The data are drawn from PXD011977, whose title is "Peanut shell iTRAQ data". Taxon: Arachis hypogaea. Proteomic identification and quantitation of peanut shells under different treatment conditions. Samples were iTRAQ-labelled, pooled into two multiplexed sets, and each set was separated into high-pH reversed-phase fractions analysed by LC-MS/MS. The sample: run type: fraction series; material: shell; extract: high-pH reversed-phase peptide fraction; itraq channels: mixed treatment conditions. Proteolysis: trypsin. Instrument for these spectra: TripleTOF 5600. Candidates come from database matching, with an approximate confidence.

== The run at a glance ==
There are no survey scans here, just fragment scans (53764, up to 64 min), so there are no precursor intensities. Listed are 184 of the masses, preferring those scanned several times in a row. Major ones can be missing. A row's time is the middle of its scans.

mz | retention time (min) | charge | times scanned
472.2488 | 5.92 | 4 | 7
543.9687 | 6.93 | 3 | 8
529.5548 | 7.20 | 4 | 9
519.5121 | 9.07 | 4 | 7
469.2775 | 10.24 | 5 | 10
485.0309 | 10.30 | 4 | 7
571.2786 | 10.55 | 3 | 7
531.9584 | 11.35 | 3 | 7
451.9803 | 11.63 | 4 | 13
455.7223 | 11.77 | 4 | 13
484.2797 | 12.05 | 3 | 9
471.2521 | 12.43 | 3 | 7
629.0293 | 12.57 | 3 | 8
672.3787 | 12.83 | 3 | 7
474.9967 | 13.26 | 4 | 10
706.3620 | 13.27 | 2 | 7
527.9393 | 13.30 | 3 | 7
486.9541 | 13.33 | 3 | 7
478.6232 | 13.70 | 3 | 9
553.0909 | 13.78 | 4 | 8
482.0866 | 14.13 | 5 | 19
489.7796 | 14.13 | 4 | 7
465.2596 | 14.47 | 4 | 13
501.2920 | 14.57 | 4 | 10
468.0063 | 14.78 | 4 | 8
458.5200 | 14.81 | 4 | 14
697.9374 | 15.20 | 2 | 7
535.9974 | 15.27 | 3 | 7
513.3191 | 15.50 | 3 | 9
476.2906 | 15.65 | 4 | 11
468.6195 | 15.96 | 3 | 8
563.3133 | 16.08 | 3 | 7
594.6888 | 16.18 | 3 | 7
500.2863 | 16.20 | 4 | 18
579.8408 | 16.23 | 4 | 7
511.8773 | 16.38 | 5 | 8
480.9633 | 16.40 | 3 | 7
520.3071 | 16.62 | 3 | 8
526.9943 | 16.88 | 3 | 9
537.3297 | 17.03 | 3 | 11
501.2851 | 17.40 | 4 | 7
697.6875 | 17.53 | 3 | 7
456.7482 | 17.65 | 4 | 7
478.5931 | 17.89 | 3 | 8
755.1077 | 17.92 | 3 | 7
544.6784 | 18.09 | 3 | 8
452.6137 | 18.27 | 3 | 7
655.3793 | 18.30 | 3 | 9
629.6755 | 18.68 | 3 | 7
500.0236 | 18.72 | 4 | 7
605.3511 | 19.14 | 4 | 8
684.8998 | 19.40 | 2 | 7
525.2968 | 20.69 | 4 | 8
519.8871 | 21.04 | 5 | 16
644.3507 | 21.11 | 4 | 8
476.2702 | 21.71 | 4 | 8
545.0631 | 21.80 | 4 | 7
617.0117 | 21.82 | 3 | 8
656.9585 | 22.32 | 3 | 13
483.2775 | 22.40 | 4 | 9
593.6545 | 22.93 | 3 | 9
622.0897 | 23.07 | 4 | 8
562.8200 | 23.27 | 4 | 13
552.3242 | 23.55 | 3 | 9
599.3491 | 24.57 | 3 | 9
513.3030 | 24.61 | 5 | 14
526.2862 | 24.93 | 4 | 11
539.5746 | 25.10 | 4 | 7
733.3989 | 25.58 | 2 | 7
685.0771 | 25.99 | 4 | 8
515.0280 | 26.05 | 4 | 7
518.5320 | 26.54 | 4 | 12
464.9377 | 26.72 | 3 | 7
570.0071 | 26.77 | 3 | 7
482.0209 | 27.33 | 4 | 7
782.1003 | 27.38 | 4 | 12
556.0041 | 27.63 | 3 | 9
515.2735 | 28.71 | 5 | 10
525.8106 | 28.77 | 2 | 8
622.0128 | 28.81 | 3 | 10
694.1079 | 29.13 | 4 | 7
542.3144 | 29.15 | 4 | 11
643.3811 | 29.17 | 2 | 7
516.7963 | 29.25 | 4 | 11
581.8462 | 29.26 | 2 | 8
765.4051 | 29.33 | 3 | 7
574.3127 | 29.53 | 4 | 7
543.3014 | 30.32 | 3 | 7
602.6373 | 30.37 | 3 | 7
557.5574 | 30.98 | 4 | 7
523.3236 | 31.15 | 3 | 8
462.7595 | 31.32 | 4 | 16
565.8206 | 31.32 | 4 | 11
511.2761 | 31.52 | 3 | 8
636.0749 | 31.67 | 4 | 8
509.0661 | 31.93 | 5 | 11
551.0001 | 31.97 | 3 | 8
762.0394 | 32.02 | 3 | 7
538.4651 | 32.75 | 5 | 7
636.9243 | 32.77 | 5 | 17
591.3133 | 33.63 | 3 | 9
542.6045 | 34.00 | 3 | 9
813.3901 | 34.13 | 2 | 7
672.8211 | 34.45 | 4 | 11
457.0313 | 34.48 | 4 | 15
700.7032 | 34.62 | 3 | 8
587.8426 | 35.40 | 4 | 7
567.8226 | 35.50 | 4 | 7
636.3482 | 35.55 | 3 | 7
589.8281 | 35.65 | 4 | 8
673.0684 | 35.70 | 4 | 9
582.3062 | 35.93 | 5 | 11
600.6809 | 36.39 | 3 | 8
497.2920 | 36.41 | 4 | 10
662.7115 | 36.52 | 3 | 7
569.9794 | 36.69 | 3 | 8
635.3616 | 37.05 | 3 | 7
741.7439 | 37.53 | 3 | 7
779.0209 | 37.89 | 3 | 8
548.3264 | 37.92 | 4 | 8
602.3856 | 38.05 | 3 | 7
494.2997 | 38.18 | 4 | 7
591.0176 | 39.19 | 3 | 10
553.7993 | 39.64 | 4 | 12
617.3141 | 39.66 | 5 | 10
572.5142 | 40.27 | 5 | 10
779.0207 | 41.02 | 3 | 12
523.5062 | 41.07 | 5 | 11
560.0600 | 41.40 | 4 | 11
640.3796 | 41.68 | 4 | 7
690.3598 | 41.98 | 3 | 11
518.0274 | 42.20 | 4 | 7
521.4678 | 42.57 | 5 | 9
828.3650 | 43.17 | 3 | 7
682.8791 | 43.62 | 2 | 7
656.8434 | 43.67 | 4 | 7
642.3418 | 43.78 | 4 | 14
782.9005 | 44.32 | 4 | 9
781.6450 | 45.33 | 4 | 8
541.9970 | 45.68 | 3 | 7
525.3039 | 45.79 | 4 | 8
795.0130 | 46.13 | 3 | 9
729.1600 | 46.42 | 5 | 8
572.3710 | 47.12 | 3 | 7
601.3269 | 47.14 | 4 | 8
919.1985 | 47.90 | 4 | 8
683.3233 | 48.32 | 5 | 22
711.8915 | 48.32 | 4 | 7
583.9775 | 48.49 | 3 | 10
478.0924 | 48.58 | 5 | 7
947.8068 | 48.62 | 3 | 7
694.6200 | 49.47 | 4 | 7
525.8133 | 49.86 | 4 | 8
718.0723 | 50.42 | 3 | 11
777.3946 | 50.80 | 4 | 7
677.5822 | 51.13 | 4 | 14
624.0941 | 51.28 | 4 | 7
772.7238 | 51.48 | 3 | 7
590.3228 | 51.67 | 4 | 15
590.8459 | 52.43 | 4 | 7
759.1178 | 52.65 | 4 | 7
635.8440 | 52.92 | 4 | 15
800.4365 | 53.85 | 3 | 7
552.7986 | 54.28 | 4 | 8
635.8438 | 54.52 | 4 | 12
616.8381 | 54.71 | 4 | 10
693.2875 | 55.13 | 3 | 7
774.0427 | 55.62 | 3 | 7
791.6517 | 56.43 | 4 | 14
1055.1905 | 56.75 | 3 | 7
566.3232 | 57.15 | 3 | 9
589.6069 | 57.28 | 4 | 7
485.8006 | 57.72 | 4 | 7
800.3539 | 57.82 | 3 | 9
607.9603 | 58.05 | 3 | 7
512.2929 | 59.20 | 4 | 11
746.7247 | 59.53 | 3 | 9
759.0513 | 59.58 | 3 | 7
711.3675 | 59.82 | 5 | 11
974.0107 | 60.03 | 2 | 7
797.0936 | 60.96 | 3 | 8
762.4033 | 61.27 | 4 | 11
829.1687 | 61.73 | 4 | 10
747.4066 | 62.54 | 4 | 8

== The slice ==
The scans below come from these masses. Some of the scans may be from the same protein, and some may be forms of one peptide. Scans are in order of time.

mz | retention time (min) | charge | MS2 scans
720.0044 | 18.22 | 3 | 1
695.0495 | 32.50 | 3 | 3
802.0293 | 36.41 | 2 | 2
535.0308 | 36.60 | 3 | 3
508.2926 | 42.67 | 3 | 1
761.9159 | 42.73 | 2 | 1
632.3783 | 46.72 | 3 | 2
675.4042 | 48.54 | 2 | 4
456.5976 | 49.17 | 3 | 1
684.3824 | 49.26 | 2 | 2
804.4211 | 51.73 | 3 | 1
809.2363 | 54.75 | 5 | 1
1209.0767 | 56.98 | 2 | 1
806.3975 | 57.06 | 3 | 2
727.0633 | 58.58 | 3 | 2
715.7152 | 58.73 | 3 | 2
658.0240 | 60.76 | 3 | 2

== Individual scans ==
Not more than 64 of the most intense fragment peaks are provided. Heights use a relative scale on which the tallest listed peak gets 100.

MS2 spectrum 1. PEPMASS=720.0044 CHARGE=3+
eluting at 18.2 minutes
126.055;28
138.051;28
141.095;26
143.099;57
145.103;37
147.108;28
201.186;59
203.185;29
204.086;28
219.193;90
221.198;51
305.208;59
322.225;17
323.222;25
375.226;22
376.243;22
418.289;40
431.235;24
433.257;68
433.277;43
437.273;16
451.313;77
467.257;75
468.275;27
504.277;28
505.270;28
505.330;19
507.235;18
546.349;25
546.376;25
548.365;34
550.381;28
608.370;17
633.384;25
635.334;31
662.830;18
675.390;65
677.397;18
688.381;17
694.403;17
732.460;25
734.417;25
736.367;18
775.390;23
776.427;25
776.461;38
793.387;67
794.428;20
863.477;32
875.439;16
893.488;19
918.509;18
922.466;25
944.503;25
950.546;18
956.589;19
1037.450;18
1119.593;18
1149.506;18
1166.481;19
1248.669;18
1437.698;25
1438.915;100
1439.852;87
What it could be:
* (+304.21)-QLETSEEDEGTMESLR [confident]
Source protein: Uncharacterized protein (Ahy_Scaffold6g108138, A0A444WPW3)
Annotation:
* 793.387 = y7
* 675.390 = b3
* 433.277 = b1
* 776.461 = b4
* 863.477 = b5
* 504.277 = y4
* 546.349 = b2
* 775.390 = y7-H2O
* 1166.481 = y10
* 736.367 = y6
* 1037.450 = y9

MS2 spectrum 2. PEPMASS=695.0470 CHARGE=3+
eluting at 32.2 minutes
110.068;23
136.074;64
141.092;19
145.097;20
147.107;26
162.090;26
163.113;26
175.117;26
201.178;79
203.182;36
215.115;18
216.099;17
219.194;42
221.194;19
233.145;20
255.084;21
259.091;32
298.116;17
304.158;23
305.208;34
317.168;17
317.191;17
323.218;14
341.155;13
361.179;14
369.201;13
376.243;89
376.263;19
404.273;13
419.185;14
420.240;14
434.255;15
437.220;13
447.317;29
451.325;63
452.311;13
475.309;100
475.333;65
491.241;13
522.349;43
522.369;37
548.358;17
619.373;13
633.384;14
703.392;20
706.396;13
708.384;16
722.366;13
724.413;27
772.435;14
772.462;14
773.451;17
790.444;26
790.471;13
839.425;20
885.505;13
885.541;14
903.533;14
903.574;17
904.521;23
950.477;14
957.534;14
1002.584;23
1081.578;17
What it could be:
* (+304.21)-AVPMSLVLEDSN(+0.98)AK(+304.21) [confident]
Source protein: SNU114 homolog (Ahy_A01g001309, A0A445EN56)
Annotation:
* 475.309 = b2
* 376.243 = b1
* 451.325 = y1
* 522.349 = y2
* 305.208 = whole tag
* 447.317 = a2
* 724.413 = y4
* 790.444 = b5
* 1002.584 = b7
* 839.425 = y5
* 1081.578 = y7
* 772.435 = b5-H2O
* 903.533 = b6
* 950.477 = y6-H2O
* 706.396 = y4-H2O
* 885.505 = b6-H2O

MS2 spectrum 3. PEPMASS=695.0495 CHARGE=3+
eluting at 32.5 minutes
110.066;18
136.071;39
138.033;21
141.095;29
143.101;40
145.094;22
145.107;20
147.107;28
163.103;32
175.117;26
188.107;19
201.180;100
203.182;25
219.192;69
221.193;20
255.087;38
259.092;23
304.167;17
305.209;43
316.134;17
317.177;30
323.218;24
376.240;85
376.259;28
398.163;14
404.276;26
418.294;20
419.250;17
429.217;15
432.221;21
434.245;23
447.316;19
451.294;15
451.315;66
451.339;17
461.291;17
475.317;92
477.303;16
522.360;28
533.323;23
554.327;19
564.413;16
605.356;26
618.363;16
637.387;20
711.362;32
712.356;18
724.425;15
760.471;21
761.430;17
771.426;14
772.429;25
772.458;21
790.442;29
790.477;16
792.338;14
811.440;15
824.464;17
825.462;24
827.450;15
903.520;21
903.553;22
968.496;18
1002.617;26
Same precursor as scan 2 and at about the same time. Shared peaks include scan 2's b2, b5, b6, y1, y2 and y4.
What it could be:
* (+304.21)-AVPMSLVLEDSN(+0.98)AK(+304.21) [confident]
Source protein: SNU114 homolog (Ahy_A01g001309, A0A445EN56)
Annotation:
* 475.317 = b2
* 451.315 = y1
* 790.442 = b5
* 522.360 = y2
* 772.429 = b5-H2O
* 903.520 = b6
* 637.387 = y3
* 447.316 = a2
* 968.496 = y6
* 724.425 = y4

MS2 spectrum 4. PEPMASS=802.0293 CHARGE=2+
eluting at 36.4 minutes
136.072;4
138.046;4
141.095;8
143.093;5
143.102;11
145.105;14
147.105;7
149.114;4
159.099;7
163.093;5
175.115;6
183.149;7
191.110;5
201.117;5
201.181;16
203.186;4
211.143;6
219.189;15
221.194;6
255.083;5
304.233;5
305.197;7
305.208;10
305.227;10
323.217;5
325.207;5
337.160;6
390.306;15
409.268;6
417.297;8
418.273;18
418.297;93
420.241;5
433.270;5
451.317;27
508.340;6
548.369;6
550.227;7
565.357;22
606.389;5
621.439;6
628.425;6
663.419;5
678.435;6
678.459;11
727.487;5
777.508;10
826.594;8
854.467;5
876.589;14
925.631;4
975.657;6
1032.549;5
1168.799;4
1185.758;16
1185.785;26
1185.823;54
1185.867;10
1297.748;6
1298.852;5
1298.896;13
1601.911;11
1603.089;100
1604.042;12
What it could be:
* (+304.21)-LPIVVVINK(+304.21) [confident]
Source protein: SNU114 homolog (Ahy_A01g001309, A0A445EN56)
Annotation:
* 418.297 = b1
* 451.317 = y1
* 1185.785 = y8
* 565.357 = y2
* 390.306 = a1
* 876.589 = y5
* 777.508 = y4
* 305.208 = whole tag
* 678.435 = y3
* 628.425 = b3
* 975.657 = y6
* 727.487 = b4
* 925.631 = b6

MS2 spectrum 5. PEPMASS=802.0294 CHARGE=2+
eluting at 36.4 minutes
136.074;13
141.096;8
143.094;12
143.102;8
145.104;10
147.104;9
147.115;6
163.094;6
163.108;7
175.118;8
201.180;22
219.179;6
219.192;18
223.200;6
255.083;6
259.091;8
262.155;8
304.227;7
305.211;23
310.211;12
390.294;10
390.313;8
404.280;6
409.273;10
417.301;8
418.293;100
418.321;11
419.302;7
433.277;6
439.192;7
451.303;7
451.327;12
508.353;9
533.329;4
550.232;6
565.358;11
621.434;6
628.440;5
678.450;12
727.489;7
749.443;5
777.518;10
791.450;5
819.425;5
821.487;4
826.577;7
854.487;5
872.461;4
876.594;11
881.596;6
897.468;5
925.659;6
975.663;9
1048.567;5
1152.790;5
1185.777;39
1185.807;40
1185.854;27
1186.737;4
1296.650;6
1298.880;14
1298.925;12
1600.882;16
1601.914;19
Same precursor as scan 4 and at about the same time. Shared peaks include that scan's b4, y1, y2, y3, y4, y5, y6 and y8.
What it could be:
* (+304.21)-LPIVVVINK(+304.21) [confident]
Source protein: SNU114 homolog (Ahy_A01g001309, A0A445EN56)
Annotation:
* 418.293 = b1
* 1185.777 = y8
* 678.450 = y3
* 451.327 = y1
* 565.358 = y2
* 876.594 = y5
* 777.518 = y4
* 390.294 = a1
* 508.353 = int(PIVVV)
* 975.663 = y6
* 727.489 = b4
* 826.577 = b5
* 621.434 = int(PIVVVI)
* 925.659 = b6
* 628.440 = b3
* 1152.790 = b8

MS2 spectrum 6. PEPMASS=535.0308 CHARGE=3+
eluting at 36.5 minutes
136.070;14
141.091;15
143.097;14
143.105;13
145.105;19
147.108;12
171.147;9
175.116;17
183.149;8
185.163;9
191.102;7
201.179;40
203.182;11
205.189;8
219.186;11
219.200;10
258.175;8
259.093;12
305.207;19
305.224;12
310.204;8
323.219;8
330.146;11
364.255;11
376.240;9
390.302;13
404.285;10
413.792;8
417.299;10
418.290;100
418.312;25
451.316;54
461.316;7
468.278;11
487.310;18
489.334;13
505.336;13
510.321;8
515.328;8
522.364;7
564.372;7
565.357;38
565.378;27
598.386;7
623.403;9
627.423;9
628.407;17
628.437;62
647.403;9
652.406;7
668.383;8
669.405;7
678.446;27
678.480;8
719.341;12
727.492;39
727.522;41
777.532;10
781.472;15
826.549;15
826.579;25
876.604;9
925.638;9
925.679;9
Same neutral mass as scan 5, in a different charge state and at about the same time. The peaks in common include scan 5's b1, b3, b4, b5, y1, y2 and y3.
What it could be:
* (+304.21)-LPIVVVINK(+304.21) [confident]
Source protein: SNU114 homolog (Ahy_A01g001309, A0A445EN56)
Annotation:
* 418.290 = b1
* 628.437 = b3
* 451.316 = y1
* 727.492 = b4
* 565.357 = y2
* 678.446 = y3
* 826.579 = b5
* 390.302 = a1
* 925.638 = b6

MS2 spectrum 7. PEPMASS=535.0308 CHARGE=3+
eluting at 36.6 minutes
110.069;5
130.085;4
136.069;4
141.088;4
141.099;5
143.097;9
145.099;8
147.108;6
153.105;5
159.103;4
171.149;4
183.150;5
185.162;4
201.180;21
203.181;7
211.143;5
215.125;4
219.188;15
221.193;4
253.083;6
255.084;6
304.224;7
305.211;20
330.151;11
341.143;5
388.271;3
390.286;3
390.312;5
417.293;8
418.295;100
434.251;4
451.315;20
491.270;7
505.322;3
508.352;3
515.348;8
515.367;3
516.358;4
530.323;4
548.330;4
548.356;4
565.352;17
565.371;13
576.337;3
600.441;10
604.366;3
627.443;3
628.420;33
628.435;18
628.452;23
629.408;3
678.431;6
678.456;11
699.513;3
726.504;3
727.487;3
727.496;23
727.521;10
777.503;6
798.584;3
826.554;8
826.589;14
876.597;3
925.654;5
The same precursor as scan 6 and at about the same time. Recurring here: that scan's b1, b3, b4, b6, y1, y2 and y3.
What it could be:
* (+304.21)-LPIVVVINK(+304.21) [confident]
Source protein: SNU114 homolog (Ahy_A01g001309, A0A445EN56)
Annotation:
* 418.295 = b1
* 727.496 = b4
* 451.315 = y1
* 305.211 = whole tag
* 628.435 = b3
* 565.352 = y2
* 678.456 = y3
* 600.441 = a3
* 515.348 = b2
* 826.554 = b5
* 777.503 = y4
* 925.654 = b6
* 183.150 = int(PI-CO)
* 211.143 = int(PI)
* 548.330 = y2-NH3
* 876.597 = y5

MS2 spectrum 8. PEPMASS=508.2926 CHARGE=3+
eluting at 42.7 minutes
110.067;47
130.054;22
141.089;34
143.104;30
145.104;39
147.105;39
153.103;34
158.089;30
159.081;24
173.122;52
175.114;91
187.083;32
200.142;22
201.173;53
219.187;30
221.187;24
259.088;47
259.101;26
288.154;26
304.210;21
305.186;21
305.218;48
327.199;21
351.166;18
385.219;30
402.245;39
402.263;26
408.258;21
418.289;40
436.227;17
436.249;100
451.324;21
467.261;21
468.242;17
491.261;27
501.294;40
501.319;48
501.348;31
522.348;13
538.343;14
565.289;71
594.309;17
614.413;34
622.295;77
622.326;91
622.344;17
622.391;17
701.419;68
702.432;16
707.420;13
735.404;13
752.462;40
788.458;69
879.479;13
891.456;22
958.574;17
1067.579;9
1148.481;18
What it could be:
* (+304.21)-MEGLSSLVNLR [confident]
Source protein: DYW domain-containing protein (Ahy_A10g049680, A0A445B7P4)
Annotation:
* 436.249 = b1
* 622.326 = b3
* 565.289 = b2
* 788.458 = y7
* 701.419 = y6
* 501.319 = y4
* 402.245 = y3
* 385.219 = y3-NH3
* 288.154 = int(LSS)
* 891.456 = b6-H2O
* 327.199 = int(LVN)
* 408.258 = a1
* 958.574 = y9
* 735.404 = b4

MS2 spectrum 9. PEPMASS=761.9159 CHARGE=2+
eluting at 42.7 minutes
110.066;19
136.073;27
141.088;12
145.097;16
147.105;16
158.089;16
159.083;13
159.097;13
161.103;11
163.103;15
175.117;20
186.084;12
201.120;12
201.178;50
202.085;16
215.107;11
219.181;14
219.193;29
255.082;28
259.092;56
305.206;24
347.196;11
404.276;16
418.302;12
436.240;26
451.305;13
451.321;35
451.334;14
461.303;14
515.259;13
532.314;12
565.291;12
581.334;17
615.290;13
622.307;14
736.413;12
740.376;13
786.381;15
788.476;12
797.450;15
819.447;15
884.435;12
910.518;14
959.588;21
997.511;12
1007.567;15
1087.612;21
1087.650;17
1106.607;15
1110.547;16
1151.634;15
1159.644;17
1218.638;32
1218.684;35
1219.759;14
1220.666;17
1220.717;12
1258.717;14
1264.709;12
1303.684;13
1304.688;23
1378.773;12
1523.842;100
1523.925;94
What it could be:
* (+304.21)-MEGLSSLVNLR [tentative]
Source protein: DYW domain-containing protein (Ahy_A10g049680, A0A445B7P4), if the peptide is right
Annotation:
* 1218.638 = b9-NH3
* 1087.612 = y10
* 175.117 = y1
* 158.089 = y1-NH3
* 622.307 = b3
* 788.476 = y7
* 565.291 = b2

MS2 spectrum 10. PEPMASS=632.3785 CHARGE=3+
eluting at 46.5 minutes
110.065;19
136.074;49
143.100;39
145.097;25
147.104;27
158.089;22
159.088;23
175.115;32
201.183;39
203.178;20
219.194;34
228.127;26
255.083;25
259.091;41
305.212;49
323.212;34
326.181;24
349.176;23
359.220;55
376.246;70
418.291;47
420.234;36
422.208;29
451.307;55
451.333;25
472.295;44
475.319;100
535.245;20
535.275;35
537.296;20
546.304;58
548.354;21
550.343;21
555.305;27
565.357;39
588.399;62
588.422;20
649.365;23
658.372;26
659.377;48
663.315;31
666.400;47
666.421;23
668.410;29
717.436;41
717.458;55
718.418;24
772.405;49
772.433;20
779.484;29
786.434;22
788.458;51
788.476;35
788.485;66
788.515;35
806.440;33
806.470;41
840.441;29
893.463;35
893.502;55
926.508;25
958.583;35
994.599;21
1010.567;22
What it could be:
* (+304.21)-AVIEALGSALTNK(+304.21) [confident]
Source protein: Serine hydroxymethyltransferase (Ahy_B03g061764, A0A444ZRW6)
Annotation:
* 475.319 = b2
* 376.246 = b1
* 788.485 = b5
* 588.399 = b3
* 451.307 = y1
* 305.212 = whole tag
* 666.400 = y3
* 717.436 = b4
* 565.357 = y2
* 958.583 = b7
* 779.484 = y4
* 994.599 = y7

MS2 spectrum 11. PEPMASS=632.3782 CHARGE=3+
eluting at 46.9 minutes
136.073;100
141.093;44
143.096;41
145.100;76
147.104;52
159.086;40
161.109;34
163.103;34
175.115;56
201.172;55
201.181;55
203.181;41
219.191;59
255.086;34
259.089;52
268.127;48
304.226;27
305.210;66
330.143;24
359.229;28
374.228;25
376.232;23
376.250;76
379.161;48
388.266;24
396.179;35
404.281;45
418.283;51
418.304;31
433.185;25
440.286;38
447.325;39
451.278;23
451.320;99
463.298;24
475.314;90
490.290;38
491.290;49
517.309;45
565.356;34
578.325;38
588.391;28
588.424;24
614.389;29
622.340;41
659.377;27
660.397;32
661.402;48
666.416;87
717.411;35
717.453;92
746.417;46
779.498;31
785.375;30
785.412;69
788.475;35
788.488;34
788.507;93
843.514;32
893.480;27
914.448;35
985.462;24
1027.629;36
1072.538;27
The same precursor as scan 10 and at about the same time. The peaks in common include that scan's b1, b2, b3, b4, b5, y2, y3 and y4.
What it could be:
* (+304.21)-AVIEALGSALTNK(+304.21) [confident]
Source protein: Serine hydroxymethyltransferase (Ahy_B03g061764, A0A444ZRW6)
Annotation:
* 451.320 = y1
* 717.453 = b4
* 475.314 = b2
* 666.416 = y3
* 376.250 = b1
* 447.325 = a2
* 1027.629 = b8-H2O
* 565.356 = y2
* 788.488 = b5
* 779.498 = y4
* 588.391 = b3

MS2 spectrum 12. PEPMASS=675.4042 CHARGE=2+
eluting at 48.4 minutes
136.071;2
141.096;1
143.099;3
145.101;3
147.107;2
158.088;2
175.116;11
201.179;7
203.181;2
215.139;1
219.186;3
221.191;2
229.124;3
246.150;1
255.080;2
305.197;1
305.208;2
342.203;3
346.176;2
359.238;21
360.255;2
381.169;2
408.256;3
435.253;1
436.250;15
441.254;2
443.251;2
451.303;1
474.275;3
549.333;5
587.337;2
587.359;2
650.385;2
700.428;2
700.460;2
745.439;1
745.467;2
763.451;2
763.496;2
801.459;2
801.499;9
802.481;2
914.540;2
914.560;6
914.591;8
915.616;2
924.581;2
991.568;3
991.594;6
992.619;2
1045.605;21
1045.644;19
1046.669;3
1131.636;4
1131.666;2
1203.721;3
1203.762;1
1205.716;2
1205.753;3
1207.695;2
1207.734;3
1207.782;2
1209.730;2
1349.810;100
What it could be:
* (+304.21)-MITIIDLAR [confident]
Source protein: a variant or close relative of isoleucine--tRNA ligase (Ahy_A05g024756, A0A445D7A9)
Annotation:
* 1349.810 = precursor
* 359.238 = y3
* 436.250 = b1
* 175.116 = y1
* 801.499 = y7
* 914.560 = y8
* 549.333 = b2
* 474.275 = y4
* 991.568 = b6
* 408.256 = a1
* 342.203 = y6-NH3 2+
* 229.124 = y4-NH3 2+
* 587.359 = y5
* 745.467 = b4-H2O
* 305.208 = whole tag
* 650.385 = b3
* 158.088 = y1-NH3
* 763.451 = b4
* 700.428 = y6
* 246.150 = y2

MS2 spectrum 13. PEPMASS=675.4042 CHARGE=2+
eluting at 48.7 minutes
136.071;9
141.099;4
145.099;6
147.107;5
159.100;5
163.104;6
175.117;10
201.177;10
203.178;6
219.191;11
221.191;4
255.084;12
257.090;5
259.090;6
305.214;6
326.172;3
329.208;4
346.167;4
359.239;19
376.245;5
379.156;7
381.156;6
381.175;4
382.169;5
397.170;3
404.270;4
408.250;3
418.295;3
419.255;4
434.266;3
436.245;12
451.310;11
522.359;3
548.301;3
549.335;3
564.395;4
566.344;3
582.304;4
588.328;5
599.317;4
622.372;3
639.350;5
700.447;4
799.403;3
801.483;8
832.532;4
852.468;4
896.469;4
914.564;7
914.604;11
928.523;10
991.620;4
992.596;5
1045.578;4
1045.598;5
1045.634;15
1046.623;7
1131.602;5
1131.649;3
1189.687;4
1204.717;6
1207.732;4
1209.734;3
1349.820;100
The same precursor as scan 12 and at about the same time. Shared peaks include scan 12's b1, b2, y1, y3, y7 and y8.
What it could be:
* (+304.21)-MITIIDLAR [fairly confident]
Source protein: a variant or close relative of isoleucine--tRNA ligase (Ahy_A05g024756, A0A445D7A9)
Annotation:
* 359.239 = y3
* 436.245 = b1
* 175.117 = y1
* 801.483 = y7
* 914.564 = y8
* 305.214 = whole tag
* 700.447 = y6
* 549.335 = b2

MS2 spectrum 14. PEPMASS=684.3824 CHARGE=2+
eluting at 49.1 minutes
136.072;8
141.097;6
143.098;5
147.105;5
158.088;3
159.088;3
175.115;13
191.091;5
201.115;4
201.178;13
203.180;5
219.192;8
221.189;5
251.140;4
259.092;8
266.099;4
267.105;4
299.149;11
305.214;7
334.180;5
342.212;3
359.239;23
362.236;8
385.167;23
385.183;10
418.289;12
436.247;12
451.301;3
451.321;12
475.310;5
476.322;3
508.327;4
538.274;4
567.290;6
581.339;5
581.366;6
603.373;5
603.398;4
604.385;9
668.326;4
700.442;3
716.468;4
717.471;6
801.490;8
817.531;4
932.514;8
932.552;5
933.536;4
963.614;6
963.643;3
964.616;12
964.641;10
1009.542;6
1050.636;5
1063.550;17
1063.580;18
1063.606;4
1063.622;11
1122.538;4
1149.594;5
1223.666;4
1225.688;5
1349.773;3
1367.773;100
What it could be:
* (+304.21)-MMTIIDLAR [fairly confident]
Source protein: isoleucine--tRNA ligase (Ahy_A05g024756, A0A445D7A9)
Annotation:
* 359.239 = y3
* 436.247 = b1
* 932.514 = y8
* 801.490 = y7
* 1009.542 = b6
* 567.290 = b2
* 700.442 = y6
* 342.212 = y3-NH3

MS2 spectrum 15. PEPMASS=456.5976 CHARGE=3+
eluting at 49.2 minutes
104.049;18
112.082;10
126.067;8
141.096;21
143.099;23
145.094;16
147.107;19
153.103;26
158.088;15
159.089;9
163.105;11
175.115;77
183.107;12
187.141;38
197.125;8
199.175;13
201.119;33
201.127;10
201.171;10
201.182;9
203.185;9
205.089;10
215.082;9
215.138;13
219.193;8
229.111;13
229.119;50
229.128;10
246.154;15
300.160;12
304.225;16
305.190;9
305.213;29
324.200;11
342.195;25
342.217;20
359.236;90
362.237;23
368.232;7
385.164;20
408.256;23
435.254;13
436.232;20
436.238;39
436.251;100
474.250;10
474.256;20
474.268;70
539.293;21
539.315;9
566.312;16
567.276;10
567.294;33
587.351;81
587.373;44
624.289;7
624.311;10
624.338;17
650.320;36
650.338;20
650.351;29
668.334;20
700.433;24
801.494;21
The same neutral mass as scan 14, in a different charge state and at about the same time. The peaks in common include that scan's b1, b2, y3, y6 and y7.
What it could be:
* (+304.21)-MMTIIDLAR [confident]
Source protein: isoleucine--tRNA ligase (Ahy_A05g024756, A0A445D7A9)
Annotation:
* 436.251 = b1
* 359.236 = y3
* 587.351 = y5
* 474.268 = y4
* 567.294 = b2
* 305.213 = whole tag
* 700.433 = y6
* 408.256 = a1
* 539.293 = a2
* 801.494 = y7
* 342.217 = y3-NH3
* 668.334 = b3
* 650.338 = b3-H2O
* 246.154 = y2
* 229.128 = y2-NH3

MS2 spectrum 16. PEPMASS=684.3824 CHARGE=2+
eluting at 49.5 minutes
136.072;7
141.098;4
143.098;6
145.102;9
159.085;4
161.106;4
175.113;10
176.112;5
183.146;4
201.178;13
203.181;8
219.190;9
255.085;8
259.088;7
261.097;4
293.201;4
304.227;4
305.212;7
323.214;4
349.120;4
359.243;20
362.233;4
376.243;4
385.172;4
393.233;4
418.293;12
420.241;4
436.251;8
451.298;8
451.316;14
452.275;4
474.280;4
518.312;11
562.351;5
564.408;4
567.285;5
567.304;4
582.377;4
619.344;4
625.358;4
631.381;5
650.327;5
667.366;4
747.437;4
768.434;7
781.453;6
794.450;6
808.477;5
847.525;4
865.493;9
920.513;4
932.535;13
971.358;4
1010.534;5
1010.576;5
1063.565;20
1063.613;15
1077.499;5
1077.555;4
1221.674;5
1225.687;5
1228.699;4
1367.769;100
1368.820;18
The same precursor as scan 14 and at about the same time. Recurring here: that scan's b1, b2, y3 and y8.
What it could be:
* (+304.21)-MMTIIDLAR [fairly confident]
Source protein: isoleucine--tRNA ligase (Ahy_A05g024756, A0A445D7A9)
Annotation:
* 1367.769 = precursor
* 359.243 = y3
* 932.535 = y8
* 436.251 = b1
* 305.212 = whole tag
* 650.327 = b3-H2O
* 567.285 = b2

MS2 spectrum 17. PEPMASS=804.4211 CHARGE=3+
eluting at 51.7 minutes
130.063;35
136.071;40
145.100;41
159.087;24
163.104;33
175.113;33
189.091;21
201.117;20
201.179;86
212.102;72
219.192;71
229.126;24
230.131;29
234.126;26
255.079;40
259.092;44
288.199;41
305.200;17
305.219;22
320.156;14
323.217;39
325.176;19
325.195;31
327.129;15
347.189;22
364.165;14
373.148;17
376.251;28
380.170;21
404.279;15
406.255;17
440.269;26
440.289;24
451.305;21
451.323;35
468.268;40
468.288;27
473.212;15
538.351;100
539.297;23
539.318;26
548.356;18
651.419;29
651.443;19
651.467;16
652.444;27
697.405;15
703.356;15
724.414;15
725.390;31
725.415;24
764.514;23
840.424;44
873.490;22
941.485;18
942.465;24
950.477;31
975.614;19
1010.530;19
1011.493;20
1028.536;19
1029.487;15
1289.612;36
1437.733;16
What it could be:
* (+304.21)-YAWDTSFNFPNIISK(+304.21) [confident]
Source protein: Uncharacterized protein (Ahy_B04g068911, A0A444ZB11)
Annotation:
* 538.351 = y2
* 840.424 = b4
* 468.268 = b1
* 1289.612 = b8
* 451.323 = y1
* 725.390 = b3
* 539.318 = b2
* 440.289 = a1
* 764.514 = y4
* 651.443 = y3
* 975.614 = y6
* 941.485 = b5
* 697.405 = a3
* 473.212 = int(NFPN)

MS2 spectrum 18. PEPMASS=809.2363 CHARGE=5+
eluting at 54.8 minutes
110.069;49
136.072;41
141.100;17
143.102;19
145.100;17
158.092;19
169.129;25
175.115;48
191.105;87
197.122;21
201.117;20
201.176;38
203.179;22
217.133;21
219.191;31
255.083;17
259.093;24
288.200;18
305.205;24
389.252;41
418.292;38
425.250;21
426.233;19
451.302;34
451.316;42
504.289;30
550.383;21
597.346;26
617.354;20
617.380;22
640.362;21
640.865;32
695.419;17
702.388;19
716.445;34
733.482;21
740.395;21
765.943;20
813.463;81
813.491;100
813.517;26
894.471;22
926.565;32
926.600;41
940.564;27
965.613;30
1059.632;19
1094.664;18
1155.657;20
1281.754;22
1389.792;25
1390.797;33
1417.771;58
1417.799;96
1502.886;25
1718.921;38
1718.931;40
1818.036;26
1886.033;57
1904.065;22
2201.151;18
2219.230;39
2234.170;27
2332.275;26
What it could be:
* (+304.21)-LK(+304.21)DEEGHLMGVSISNLLIANSGNDLPVIDLTR [confident]
Source protein: Damage-control phosphatase ARMT1-like metal-binding domain-containing protein (Ahy_B05g074163, A0A444YYF0)
Annotation:
* 813.491 = y7
* 1417.799 = b7
* 110.069 = imm(H)
* 389.252 = y3
* 1718.931 = b10
* 2219.230 = b15
* 418.292 = b1
* 1390.797 = a7 13C
* 640.865 = b6 2+
* 926.565 = y8
* 965.613 = b3
* 2332.275 = b16
* 1818.036 = b11
* 1389.792 = a7
* 740.395 = b15 3+
* 1155.657 = y10
* 617.354 = y5
* 765.943 = b8 2+
* 158.092 = y1-NH3
* 702.388 = b14 3+
* 1094.664 = b4
* 2201.151 = b15-H2O

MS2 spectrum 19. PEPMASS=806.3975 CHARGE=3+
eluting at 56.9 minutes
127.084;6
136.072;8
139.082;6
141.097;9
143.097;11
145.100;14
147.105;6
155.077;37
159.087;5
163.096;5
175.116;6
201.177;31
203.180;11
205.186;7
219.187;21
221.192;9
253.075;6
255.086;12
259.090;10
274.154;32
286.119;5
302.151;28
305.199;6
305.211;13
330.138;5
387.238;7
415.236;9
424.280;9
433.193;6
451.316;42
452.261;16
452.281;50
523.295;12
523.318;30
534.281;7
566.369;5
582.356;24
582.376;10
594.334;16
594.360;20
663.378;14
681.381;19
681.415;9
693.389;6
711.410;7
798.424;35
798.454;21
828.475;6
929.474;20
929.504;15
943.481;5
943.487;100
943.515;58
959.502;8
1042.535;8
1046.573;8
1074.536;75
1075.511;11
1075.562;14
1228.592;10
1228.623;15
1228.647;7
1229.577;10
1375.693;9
What it could be:
* (+304.21)-FAASFDMPGFLMSEMK(+304.21) [confident]
Source protein: Serine hydroxymethyltransferase (Ahy_B03g061764, A0A444ZRW6)
Annotation:
* 1074.536 = b7
* 452.281 = b1
* 451.316 = y1
* 798.424 = y4
* 523.318 = b2
* 302.151 = int(PGF)
* 582.356 = y2
* 594.360 = b3
* 929.474 = y5
* 681.381 = b4
* 663.378 = b4-H2O
* 305.211 = whole tag
* 1228.592 = b9
* 424.280 = a1
* 1375.693 = b10
* 415.236 = int(PGFL)
* 1228.647 = y8-H2O
* 711.410 = y3
* 693.389 = y3-H2O
* 433.193 = int(MPGF)
* 566.369 = a3
* 943.481 = b6
* 286.119 = int(MPG)

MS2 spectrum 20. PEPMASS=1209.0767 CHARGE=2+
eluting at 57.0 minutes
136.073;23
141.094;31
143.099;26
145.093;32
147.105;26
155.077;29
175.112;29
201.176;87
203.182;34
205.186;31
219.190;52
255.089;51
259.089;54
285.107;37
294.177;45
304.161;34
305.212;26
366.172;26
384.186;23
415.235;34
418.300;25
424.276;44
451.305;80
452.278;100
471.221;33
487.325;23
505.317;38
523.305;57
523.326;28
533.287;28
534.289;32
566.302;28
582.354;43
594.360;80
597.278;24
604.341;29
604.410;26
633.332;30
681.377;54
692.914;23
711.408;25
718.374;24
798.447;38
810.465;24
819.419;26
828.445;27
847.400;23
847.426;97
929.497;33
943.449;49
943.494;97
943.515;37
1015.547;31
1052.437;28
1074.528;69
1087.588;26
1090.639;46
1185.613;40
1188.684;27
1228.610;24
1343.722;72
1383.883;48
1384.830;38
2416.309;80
Same neutral mass as scan 19, at another charge and at about the same time. The peaks in common include that scan's b2, b3, b4, b6, b7, b9, y2 and y3.
What it could be:
* (+304.21)-FAASFDMPGFLMSEMK(+304.21) [confident]
Source protein: Serine hydroxymethyltransferase (Ahy_B03g061764, A0A444ZRW6)
Annotation:
* 452.278 = b1
* 943.494 = b6
* 594.360 = b3
* 1343.722 = y9
* 1074.528 = b7
* 681.377 = b4
* 582.354 = y2
* 798.447 = y4
* 505.317 = b2-H2O
* 415.235 = int(PGFL)
* 929.497 = y5
* 523.326 = b2
* 828.445 = b5
* 711.408 = y3
* 810.465 = b5-H2O
* 1228.610 = b9

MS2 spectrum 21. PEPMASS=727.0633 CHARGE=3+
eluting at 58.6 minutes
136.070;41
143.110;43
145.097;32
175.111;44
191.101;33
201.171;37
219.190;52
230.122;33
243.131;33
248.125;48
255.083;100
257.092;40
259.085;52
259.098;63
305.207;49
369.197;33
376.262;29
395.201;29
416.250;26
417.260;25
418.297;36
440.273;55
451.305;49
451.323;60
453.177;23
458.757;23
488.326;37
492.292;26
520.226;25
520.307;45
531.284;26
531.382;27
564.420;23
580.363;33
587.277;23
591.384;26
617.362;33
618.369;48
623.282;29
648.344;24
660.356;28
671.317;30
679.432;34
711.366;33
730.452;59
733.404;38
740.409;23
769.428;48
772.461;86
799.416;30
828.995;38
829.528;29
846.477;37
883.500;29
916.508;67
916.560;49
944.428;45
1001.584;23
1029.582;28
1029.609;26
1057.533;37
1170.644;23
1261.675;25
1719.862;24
What it could be:
* (+304.21)-SQPLADLLSIC(+57.02)PEK(+304.21) [fairly confident]
Source protein: RNase H type-1 domain-containing protein (Ahy_B05g074614, A0A444YZD8)
Annotation:
* 916.508 = b6
* 451.323 = y1
* 730.452 = b4
* 520.307 = b2
* 580.363 = y2
* 617.362 = b3
* 1029.582 = b7

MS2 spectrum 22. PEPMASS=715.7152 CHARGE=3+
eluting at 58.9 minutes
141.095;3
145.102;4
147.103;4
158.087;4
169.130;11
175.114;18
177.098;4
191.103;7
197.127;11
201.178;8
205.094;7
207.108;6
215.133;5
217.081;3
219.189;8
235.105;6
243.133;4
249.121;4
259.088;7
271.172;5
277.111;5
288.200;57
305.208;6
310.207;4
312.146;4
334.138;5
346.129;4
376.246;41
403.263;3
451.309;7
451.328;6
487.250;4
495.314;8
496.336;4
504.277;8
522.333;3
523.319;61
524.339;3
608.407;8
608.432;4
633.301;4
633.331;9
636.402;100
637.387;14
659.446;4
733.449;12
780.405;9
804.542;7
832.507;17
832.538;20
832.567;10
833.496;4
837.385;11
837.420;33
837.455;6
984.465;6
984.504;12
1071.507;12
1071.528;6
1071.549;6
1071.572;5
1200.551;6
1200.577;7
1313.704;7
What it could be:
* (+304.21)-AFLPVIESFGFETDLR [confident]
Source protein: SNU114 homolog (Ahy_A01g001309, A0A445EN56)
Annotation:
* 636.402 = b3
* 523.319 = b2
* 288.200 = y2
* 376.246 = b1
* 837.420 = y7
* 832.538 = b5
* 1071.507 = y9
* 733.449 = b4
* 197.127 = int(PV)
* 633.331 = y5
* 608.407 = a3
* 495.314 = a2
* 504.277 = y4
* 1200.551 = y10
* 984.465 = y8
* 271.172 = y2-NH3
* 334.138 = int(GFE)
* 243.133 = int(IE)
* 487.250 = y4-NH3
* 217.081 = int(ES)

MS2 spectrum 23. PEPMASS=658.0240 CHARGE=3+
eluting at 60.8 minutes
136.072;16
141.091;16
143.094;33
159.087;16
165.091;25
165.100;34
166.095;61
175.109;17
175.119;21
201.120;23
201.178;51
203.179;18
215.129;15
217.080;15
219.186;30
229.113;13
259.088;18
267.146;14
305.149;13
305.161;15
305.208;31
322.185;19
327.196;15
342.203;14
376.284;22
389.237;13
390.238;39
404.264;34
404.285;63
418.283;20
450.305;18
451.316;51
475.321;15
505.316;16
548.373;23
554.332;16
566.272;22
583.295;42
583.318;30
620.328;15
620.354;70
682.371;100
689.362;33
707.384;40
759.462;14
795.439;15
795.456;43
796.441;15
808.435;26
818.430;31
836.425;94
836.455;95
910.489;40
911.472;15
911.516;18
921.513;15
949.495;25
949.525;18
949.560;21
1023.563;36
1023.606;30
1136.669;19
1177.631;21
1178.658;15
What it could be:
* (+304.21)-VTDSEILDLVNFFR [confident]
Source protein: DYW domain-containing protein (Ahy_A10g049680, A0A445B7P4)
Annotation:
* 682.371 = y5
* 836.425 = b5
* 620.354 = b3
* 404.285 = b1
* 795.456 = y6
* 583.295 = y4
* 910.489 = y7
* 707.384 = b4
* 1023.563 = y8
* 818.430 = b5-H2O
* 808.435 = a5
* 566.272 = y4-NH3
* 376.284 = a1
* 175.119 = y1
* 1177.631 = b8
* 322.185 = y2
* 949.525 = b6
* 305.161 = y2-NH3
* 342.203 = int(ILD)

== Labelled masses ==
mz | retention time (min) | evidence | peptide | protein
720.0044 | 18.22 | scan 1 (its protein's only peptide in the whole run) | (+304.21)-QLETSEEDEGTMESLR | Uncharacterized protein (A0A444WPW3) (rests on one peptide)
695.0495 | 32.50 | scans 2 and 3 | (+304.21)-AVPMSLVLEDSN(+0.98)AK(+304.21) | SNU114 homolog (A0A445EN56)
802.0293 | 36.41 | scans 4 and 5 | (+304.21)-LPIVVVINK(+304.21) | SNU114 homolog (A0A445EN56)
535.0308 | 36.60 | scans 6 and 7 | (+304.21)-LPIVVVINK(+304.21) | SNU114 homolog (A0A445EN56)
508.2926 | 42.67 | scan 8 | (+304.21)-MEGLSSLVNLR | DYW domain-containing protein (A0A445B7P4)
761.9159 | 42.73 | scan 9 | (+304.21)-MEGLSSLVNLR (uncertain) | DYW domain-containing protein (A0A445B7P4), if the peptide is right
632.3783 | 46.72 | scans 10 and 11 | (+304.21)-AVIEALGSALTNK(+304.21) | Serine hydroxymethyltransferase (A0A444ZRW6)
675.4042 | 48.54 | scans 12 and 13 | (+304.21)-MITIIDLAR | a variant or close relative of isoleucine--tRNA ligase (A0A445D7A9)
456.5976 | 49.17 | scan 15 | (+304.21)-MMTIIDLAR | isoleucine--tRNA ligase (A0A445D7A9)
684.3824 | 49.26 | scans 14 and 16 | (+304.21)-MMTIIDLAR | isoleucine--tRNA ligase (A0A445D7A9)
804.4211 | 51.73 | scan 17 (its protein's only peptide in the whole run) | (+304.21)-YAWDTSFNFPNIISK(+304.21) | Uncharacterized protein (A0A444ZB11) (rests on one peptide)
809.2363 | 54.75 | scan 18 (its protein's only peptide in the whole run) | (+304.21)-LK(+304.21)DEEGHLMGVSISNLLIANSGNDLPVIDLTR | Damage-control phosphatase ARMT1-like metal-binding domain-containing protein (A0A444YYF0) (rests on one peptide)
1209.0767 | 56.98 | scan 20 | (+304.21)-FAASFDMPGFLMSEMK(+304.21) | Serine hydroxymethyltransferase (A0A444ZRW6)
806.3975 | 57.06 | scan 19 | (+304.21)-FAASFDMPGFLMSEMK(+304.21) | Serine hydroxymethyltransferase (A0A444ZRW6)
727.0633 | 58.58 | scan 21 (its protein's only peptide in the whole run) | (+304.21)-SQPLADLLSIC(+57.02)PEK(+304.21) | RNase H type-1 domain-containing protein (A0A444YZD8) (rests on one peptide)
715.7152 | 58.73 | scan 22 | (+304.21)-AFLPVIESFGFETDLR | SNU114 homolog (A0A445EN56)
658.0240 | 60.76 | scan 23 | (+304.21)-VTDSEILDLVNFFR | DYW domain-containing protein (A0A445B7P4)

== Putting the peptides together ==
- Scans 2, 3, 4, 5, 6, 7 and 22: 3 peptides of SNU114 homolog (Ahy_A01g001309, A0A445EN56). These scans cover residues 204-217, 272-280 and 897-912 of its 997 residues.
- Scans 8 and 23: 2 peptides of DYW domain-containing protein (Ahy_A10g049680, A0A445B7P4). These scans cover residues 222-235 and 867-877 of its 1612 residues. Scan 9 may belong here too.
- Scans 10, 11, 19 and 20: 2 peptides of Serine hydroxymethyltransferase (Ahy_B03g061764, A0A444ZRW6). These scans cover residues 46-58 and 456-471 of its 474 residues.
- Scans 12, 13, 14, 15 and 16: 2 peptides of isoleucine--tRNA ligase (Ahy_A05g024756, A0A445D7A9) or of its close relatives.